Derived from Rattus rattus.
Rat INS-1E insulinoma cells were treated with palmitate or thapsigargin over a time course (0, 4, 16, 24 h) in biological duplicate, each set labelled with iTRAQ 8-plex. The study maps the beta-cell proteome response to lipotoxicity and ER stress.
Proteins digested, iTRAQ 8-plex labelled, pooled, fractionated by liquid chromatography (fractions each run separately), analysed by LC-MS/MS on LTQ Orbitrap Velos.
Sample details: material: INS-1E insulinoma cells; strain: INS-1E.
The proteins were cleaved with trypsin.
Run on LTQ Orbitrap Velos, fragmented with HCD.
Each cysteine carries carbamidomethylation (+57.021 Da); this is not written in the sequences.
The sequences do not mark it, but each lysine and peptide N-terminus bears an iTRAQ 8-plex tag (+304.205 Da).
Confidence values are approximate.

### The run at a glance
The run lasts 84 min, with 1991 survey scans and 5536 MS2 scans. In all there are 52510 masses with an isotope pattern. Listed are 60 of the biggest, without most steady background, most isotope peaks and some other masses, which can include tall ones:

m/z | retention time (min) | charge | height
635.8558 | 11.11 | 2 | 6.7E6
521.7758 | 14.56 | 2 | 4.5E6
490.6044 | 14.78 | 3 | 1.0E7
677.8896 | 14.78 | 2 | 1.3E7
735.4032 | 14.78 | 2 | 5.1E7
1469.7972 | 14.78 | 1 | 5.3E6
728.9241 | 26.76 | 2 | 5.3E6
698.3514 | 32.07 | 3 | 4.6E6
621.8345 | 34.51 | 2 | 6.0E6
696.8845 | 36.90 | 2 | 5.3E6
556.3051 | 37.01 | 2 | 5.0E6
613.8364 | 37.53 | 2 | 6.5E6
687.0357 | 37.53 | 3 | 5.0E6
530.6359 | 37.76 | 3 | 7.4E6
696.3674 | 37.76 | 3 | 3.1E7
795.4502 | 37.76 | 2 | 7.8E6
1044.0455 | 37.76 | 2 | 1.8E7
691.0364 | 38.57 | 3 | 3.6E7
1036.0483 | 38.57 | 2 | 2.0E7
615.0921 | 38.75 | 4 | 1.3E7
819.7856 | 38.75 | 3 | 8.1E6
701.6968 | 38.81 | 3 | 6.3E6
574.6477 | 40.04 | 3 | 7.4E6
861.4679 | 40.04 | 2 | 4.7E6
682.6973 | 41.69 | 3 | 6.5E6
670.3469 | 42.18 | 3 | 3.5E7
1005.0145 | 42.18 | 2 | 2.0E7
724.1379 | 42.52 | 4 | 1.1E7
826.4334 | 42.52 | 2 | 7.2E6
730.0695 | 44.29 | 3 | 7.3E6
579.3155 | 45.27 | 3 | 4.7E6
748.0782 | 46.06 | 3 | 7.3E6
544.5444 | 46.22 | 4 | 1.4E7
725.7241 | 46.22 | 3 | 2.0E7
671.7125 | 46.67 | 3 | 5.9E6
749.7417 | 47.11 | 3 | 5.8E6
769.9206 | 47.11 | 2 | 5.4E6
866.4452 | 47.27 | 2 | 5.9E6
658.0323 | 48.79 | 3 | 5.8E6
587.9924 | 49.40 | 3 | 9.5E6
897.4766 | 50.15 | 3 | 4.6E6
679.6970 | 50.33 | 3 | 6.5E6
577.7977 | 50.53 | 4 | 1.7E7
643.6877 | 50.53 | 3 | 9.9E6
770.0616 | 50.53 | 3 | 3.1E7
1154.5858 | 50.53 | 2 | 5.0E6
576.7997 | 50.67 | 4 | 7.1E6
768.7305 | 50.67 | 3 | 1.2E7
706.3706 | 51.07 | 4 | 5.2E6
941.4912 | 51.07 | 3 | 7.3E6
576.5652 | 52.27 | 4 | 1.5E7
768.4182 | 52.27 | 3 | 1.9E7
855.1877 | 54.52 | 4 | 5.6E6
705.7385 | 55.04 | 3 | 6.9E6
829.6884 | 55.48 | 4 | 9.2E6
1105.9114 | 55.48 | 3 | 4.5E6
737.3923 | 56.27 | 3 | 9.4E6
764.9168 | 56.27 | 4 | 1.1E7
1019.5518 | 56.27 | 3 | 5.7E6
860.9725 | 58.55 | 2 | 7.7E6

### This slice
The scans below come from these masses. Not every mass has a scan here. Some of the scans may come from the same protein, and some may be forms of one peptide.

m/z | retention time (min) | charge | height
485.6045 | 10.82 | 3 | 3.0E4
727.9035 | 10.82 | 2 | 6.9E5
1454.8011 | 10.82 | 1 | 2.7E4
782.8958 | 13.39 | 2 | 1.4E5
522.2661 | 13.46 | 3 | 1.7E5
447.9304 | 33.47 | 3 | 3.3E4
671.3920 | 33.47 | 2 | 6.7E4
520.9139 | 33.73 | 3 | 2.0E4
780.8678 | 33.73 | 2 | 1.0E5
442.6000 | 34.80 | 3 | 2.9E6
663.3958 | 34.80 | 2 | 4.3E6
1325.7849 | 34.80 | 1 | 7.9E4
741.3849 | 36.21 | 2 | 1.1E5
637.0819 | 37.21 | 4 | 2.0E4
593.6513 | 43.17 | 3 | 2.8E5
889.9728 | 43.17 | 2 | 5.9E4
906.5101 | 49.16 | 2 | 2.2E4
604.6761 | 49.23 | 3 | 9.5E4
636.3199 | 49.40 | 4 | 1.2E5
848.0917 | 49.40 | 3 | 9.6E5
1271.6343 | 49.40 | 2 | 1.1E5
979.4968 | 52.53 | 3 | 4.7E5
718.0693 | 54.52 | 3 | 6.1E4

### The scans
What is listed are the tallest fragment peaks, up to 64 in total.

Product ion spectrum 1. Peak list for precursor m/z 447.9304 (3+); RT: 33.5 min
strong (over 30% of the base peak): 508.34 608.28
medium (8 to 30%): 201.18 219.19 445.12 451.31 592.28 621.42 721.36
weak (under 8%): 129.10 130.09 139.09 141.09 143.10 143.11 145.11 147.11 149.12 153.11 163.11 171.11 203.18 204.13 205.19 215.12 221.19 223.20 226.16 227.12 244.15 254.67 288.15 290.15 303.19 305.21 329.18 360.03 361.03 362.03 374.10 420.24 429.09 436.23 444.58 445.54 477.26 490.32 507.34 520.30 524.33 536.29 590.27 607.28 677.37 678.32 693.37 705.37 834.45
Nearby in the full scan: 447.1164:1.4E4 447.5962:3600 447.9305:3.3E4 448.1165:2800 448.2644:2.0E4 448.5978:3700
Best candidate: GEETIGK (95%)
Ions assigned:
508.34 y2
721.36 b4
451.31 y1
621.42 y3
693.37 a4
305.21 intact tag
226.16 y1(2+)
834.45 b5
254.67 y2(2+)
490.32 y2-H2O

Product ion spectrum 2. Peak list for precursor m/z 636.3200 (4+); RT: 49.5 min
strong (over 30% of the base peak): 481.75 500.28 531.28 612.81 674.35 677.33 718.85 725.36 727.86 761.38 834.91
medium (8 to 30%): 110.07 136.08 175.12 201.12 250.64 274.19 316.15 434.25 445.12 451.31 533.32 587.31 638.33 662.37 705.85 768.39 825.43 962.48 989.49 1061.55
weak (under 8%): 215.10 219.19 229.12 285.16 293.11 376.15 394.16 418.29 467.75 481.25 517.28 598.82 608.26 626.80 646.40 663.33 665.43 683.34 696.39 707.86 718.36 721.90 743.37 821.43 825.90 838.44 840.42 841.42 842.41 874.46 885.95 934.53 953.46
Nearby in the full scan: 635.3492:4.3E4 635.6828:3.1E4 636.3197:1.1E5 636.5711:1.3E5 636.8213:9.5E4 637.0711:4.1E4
Best candidate: EVYEHVYETVDISSSPEVR (99%)
Ions assigned:
834.91 b11(2+)
718.85 b9-H2O(2+)
481.75 b5(2+)
761.38 y7
677.33 b8(2+)
531.28 b6(2+)
500.28 y4
674.35 y6
727.86 b9(2+)
612.81 b7(2+)
274.19 y2
825.43 b4
201.12 int TV
587.31 y5
250.64 y4(2+)
962.48 b5
1061.55 b6
434.25 b1
110.07 immonium H
175.12 y1
768.39 b10-H2O(2+)
316.15 int TVD
136.08 immonium Y
533.32 b2
989.49 y9
825.90 b11-H2O(2+)
743.37 y7-H2O
874.46 y8
285.16 y5-H2O(2+)
229.12 int DI
215.10 int VD
293.11 int YE
696.39 b3
394.16 int YET
376.15 int YET-H2O

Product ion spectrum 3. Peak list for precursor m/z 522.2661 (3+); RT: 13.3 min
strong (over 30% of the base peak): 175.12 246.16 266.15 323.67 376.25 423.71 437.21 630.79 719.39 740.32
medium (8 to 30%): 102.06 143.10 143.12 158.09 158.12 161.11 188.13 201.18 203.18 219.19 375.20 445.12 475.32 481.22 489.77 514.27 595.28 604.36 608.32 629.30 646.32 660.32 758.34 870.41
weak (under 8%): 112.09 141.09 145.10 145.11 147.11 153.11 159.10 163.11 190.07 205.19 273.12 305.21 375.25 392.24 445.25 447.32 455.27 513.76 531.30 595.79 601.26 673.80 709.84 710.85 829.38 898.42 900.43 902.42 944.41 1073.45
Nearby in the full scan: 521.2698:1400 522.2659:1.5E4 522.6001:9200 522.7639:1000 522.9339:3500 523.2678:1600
Best candidate: AVEDAEDREAR (99%)
Ions assigned:
423.71 y7(2+)
175.12 y1
376.25 b1
246.16 y2
266.15 y4(2+)
323.67 y5(2+)
719.39 b4
475.32 b2
629.30 y5-NH3
481.22 y8(2+)
375.20 y3
158.09 y1-NH3
604.36 b3
758.34 y6-NH3
514.27 y4-NH3
102.06 immonium E
646.32 y5
595.28 y10(2+)
660.32 b9(2+)
531.30 y4
944.41 y8-NH3
829.38 y7-NH3
305.21 intact tag
112.09 immonium R-NH3
447.32 a2
1073.45 y9-NH3

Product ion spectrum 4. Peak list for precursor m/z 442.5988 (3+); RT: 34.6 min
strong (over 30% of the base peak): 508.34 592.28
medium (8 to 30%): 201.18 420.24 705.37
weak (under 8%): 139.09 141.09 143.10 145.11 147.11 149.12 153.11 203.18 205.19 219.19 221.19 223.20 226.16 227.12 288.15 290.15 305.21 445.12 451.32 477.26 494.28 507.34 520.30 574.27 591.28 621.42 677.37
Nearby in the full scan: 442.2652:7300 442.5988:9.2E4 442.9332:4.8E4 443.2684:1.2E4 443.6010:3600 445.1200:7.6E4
Best candidate: DGDILGK (99%)
Ions assigned:
592.28 b3
508.34 y2
705.37 b4
420.24 b1
451.32 y1
621.42 y3
677.37 a4
477.26 b2
305.21 intact tag
574.27 b3-H2O
226.16 y1(2+)

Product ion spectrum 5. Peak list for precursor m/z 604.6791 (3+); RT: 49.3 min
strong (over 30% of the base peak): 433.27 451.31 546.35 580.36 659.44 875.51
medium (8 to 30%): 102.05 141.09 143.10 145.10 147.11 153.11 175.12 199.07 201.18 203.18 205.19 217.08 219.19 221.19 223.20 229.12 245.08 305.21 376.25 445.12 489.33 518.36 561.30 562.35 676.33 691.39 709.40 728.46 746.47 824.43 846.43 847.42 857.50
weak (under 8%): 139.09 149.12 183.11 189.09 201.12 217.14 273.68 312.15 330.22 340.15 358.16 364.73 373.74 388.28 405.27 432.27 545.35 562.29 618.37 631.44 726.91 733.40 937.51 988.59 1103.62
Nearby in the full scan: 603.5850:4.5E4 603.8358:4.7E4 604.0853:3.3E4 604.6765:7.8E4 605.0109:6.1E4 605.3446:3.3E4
Best candidate: QLLSELDEEK (99%)
Ions assigned:
433.27 b1
546.35 b2
451.31 y1
875.51 b5
659.44 b3
580.36 y2
824.43 y4
217.08 int SE
102.05 immonium E
728.46 b4-H2O
691.39 y3-H2O
709.40 y3
305.21 intact tag
746.47 b4
245.08 int DE
857.50 b5-H2O
518.36 a2
562.35 y2-H2O
199.07 int SE-H2O
229.12 int LD
1103.62 b7
631.44 a3
189.09 int SE-CO
937.51 y5
201.12 int LS
358.16 int ELD
405.27 a1
183.11 int LS-H2O
340.15 int ELD-H2O
988.59 b6

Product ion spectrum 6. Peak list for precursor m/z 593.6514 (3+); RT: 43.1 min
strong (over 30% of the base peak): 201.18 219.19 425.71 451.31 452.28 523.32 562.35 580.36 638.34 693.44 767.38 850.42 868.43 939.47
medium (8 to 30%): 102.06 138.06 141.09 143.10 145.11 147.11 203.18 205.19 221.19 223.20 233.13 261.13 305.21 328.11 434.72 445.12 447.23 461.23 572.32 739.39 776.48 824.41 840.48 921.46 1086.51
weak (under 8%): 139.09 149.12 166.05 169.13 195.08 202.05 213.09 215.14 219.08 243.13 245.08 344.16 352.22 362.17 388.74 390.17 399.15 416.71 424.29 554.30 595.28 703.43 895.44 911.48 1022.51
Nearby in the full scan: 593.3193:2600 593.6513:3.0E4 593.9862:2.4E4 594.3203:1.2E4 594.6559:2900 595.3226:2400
Best candidate: FADETAM(+15.99)LEK (99%)
Ions assigned:
451.31 y1
580.36 y2
638.34 b3
452.28 b1
693.44 y3
850.42 b5-H2O
767.38 b4
939.47 b6
523.32 b2
562.35 y2-H2O
868.43 b5
233.13 int M(+15.99)L-CO
305.21 intact tag
921.46 b6-H2O
776.48 y4-CH4SO
1086.51 b7
102.06 immonium E
840.48 y4
739.39 a4
572.32 precursor-CH4SO(3+)
261.13 int M(+15.99)L
219.08 int AM(+15.99)
424.29 a1
1022.51 b7-CH4SO
215.14 int LE-CO
245.08 int DE
243.13 int LE
911.48 a6
390.17 int M(+15.99)LE

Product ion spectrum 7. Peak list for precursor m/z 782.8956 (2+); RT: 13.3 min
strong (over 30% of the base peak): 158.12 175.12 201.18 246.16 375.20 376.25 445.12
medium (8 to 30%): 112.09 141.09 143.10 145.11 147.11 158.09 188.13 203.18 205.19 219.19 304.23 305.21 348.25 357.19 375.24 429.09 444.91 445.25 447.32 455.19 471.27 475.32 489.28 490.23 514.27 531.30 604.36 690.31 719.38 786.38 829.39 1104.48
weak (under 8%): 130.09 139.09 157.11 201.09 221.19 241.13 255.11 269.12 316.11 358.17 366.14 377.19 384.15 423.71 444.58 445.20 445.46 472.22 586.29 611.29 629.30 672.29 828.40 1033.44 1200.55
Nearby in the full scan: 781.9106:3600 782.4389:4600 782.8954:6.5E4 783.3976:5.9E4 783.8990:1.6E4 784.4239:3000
Same neutral mass as scan 3, at another charge and at about the same time. Shared peaks include that scan's b2, b3, b4, y1, y2, y3, y4 and y7(2+).
Best candidate: AVEDAEDREAR (99%)
Ions assigned:
376.25 b1
246.16 y2
375.20 y3
175.12 y1
531.30 y4
719.38 b4
475.32 b2
514.27 y4-NH3
829.39 y7-NH3
158.09 y1-NH3
357.19 y3-H2O
348.25 a1
305.21 intact tag
447.32 a2
112.09 immonium R-NH3
604.36 b3
472.22 y8-H2O(2+)
358.17 y3-NH3
629.30 y5-NH3
828.40 y7-H2O
201.09 int AE
316.11 int EDA
423.71 y7(2+)
157.11 y1-H2O

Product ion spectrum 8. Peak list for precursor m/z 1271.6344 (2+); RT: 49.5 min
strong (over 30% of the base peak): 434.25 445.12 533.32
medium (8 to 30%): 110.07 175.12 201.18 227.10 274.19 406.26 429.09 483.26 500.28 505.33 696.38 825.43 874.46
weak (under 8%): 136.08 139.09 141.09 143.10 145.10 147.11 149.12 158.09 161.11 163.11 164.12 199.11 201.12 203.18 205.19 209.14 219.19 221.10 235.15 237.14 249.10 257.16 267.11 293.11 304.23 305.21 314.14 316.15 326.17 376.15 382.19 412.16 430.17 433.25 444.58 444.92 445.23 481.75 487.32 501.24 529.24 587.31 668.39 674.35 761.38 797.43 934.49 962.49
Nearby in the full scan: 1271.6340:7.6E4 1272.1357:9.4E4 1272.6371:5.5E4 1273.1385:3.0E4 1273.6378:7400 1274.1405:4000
Same neutral mass as scan 2, in a different charge state and at about the same time. Shared peaks include that scan's b5, y1, y2, y4, y5, y6, y7 and y8.
Best candidate: EVYEHVYETVDISSSPEVR (99%)
Ions assigned:
434.25 b1
533.32 b2
274.19 y2
175.12 y1
825.43 b4
110.07 immonium H
874.46 y8
696.38 b3
227.10 int PE
505.33 a2
406.26 a1
483.26 y4-NH3
500.28 y4
668.39 a3
430.17 int YEH
209.14 int HV-CO
962.49 b5
267.11 int EH
257.16 y2-NH3
326.17 int PEV
934.49 a5
293.11 int YE
249.10 int EH-H2O
136.08 immonium Y
797.43 a4
158.09 y1-NH3
237.14 int HV
529.24 int VYEH
201.12 int TV
199.11 int PE-CO
316.15 int TVD
587.31 y5
305.21 intact tag
761.38 y7
412.16 int YEH-H2O
314.14 int SPE
674.35 y6

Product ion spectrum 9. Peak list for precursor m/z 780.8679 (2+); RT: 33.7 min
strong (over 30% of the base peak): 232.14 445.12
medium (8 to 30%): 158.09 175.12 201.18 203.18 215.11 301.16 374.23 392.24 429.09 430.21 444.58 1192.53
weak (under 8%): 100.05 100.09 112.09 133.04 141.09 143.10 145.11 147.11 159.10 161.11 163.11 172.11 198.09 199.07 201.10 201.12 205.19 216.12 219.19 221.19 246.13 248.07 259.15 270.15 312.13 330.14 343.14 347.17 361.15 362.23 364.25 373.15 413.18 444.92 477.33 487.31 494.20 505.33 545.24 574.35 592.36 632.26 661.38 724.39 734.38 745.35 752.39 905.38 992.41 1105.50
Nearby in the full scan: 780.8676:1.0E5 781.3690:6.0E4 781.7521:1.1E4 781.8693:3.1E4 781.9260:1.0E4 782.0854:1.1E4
Best candidate: SLSCLSDM(+15.99)DGR (99%)
Ions assigned:
232.14 y2
430.21 y4-CH4SO
392.24 b1
158.09 y1-NH3
175.12 y1
215.11 y2-NH3
347.17 y3
992.41 y9-CH4SO
752.39 b4
592.36 b3
505.33 b2
632.26 y6-CH4SO
477.33 a2
133.04 immonium C(cam)
487.31 b2-H2O
112.09 immonium R-NH3
330.14 y3-NH3
574.35 b3-H2O
1105.50 y10-CH4SO
361.15 int LSC
724.39 a4
745.35 y7-CH4SO
343.14 int LSC-H2O
364.25 a1
905.38 y8-CH4SO
494.20 y4
734.38 b4-H2O
545.24 y5-CH4SO

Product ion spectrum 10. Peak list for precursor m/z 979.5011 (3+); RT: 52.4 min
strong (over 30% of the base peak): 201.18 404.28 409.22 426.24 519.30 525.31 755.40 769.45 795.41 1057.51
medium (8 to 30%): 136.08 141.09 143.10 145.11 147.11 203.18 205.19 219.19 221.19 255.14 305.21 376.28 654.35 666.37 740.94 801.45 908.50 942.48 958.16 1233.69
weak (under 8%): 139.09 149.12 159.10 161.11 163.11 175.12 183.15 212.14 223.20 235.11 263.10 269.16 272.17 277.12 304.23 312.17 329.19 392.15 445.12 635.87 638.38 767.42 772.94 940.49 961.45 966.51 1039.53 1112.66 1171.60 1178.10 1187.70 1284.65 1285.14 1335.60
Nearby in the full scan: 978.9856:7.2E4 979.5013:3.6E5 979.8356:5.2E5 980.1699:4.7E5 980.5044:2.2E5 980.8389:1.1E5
Best candidate: VDFEFDYDGPLM(+15.99)KTEVPGPR (99%)
Ions assigned:
426.24 y4
519.30 b2
769.45 y12-CH4SO(2+)
404.28 b1
525.31 y5
409.22 y4-NH3
755.40 y7
795.41 b4
1057.51 b6
801.45 y12(2+)
958.16 precursor-CH4SO(3+)
666.37 b3
654.35 y6
376.28 a1
136.08 immonium Y
305.21 intact tag
908.50 y14-CH4SO(2+)
942.48 b5
740.94 y11-CH4SO(2+)
255.14 y2-NH3
1335.60 b8
175.12 y1
638.38 a3
767.42 a4
329.19 y3
392.15 int DFE
263.10 int DF
277.12 int FE
235.11 int DF-CO
1187.70 y8
940.49 y14(2+)
272.17 y2
312.17 y3-NH3
772.94 y11(2+)

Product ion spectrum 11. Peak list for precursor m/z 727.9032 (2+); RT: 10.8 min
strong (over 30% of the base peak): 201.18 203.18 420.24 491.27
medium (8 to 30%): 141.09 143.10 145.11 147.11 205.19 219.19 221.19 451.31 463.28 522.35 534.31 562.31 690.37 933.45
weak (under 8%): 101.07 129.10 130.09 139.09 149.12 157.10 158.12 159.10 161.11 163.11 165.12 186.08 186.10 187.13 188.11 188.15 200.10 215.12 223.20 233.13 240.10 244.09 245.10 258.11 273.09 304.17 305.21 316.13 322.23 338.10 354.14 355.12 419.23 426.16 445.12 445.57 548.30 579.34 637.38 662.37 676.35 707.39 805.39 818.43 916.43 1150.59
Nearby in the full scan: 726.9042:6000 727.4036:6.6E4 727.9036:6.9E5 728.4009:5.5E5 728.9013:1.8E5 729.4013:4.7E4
Best candidate: DAAQQDAK (99%)
Ions assigned:
420.24 b1
491.27 b2
562.31 b3
690.37 b4
451.31 y1
522.35 y2
933.45 b6
463.28 a2
534.31 a3
101.07 immonium Q
305.21 intact tag
662.37 a4
818.43 b5
200.10 int AQ
637.38 y3
244.09 int QD
916.43 b6-NH3

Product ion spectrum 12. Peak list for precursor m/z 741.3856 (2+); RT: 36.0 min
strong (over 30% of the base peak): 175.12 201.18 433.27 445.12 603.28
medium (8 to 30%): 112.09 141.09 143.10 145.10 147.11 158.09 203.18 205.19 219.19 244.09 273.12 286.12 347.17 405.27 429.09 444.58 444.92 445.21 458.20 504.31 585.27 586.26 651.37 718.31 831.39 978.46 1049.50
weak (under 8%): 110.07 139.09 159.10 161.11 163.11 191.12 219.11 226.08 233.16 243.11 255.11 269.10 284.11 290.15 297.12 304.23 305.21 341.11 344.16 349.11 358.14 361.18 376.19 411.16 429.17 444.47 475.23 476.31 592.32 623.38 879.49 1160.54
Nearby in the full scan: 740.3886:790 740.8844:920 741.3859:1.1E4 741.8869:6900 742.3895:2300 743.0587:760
Best candidate: QAFLDQNADR (99%)
Ions assigned:
175.12 y1
603.28 y5
433.27 b1
504.31 b2
158.09 y1-NH3
586.26 y5-NH3
585.27 y5-H2O
651.37 b3
273.12 y2-NH3
244.09 int DQ
458.20 y4-NH3
718.31 y6
1049.50 y9
405.27 a1
978.46 y8
831.39 y7
112.09 immonium R-NH3
475.23 y4
305.21 intact tag
623.38 a3
361.18 y3
290.15 y2
376.19 int FLD
219.11 int AF
476.31 a2
358.14 int DQN
191.12 int AF-CO
429.17 int DQNA
879.49 b5
344.16 y3-NH3
243.11 int QN

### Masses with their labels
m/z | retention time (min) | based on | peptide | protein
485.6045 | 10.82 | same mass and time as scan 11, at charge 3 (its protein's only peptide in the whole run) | DAAQQDAK | Ubfd1 (rests on one peptide)
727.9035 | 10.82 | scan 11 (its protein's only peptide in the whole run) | DAAQQDAK | Ubfd1 (rests on one peptide)
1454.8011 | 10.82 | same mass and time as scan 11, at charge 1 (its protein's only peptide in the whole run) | DAAQQDAK | Ubfd1 (rests on one peptide)
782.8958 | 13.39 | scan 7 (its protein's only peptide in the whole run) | AVEDAEDREAR | Sppl2a (rests on one peptide)
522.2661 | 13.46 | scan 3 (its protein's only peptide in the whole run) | AVEDAEDREAR | Sppl2a (rests on one peptide)
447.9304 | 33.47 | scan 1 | GEETIGK | Sh3kbp1
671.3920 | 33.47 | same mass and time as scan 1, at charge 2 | GEETIGK | Sh3kbp1
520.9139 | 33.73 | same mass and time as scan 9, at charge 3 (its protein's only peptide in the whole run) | SLSCLSDM(+15.99)DGR | Ppp1r3d (rests on one peptide)
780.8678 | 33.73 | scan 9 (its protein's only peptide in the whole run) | SLSCLSDM(+15.99)DGR | Ppp1r3d (rests on one peptide)
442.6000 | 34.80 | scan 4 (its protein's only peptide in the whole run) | DGDILGK | Hspe1 (rests on one peptide)
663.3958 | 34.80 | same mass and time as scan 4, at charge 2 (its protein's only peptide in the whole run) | DGDILGK | Hspe1 (rests on one peptide)
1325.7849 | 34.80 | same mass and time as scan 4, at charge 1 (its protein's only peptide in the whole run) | DGDILGK | Hspe1 (rests on one peptide)
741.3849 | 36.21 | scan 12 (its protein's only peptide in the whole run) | QAFLDQNADR | Sacs (rests on one peptide)
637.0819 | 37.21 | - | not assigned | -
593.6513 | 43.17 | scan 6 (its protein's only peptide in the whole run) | FADETAM(+15.99)LEK | Prorsd1 (rests on one peptide)
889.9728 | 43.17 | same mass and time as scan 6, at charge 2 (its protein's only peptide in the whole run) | FADETAM(+15.99)LEK | Prorsd1 (rests on one peptide)
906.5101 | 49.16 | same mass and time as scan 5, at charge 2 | QLLSELDEEK | Sh3kbp1 (or a close relative)
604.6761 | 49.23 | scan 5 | QLLSELDEEK | Sh3kbp1 (or a close relative)
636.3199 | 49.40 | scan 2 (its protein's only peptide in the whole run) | EVYEHVYETVDISSSPEVR | Lin7c (rests on one peptide)
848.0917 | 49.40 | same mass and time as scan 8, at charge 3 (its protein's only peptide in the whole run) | EVYEHVYETVDISSSPEVR | Lin7c (rests on one peptide)
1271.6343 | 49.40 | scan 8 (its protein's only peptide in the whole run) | EVYEHVYETVDISSSPEVR | Lin7c (rests on one peptide)
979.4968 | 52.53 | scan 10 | VDFEFDYDGPLM(+15.99)KTEVPGPR | Abat
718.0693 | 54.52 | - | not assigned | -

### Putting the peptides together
- Scans 1 and 5: 2 peptides of Isoform 3 of SH3 domain-containing kinase-binding protein 1 (Sh3kbp1, Q925Q9-3, Rattus norvegicus). These scans cover residues 2-8 and 398-407 of its 427 residues. 1 of the peptides could also come from a close relative.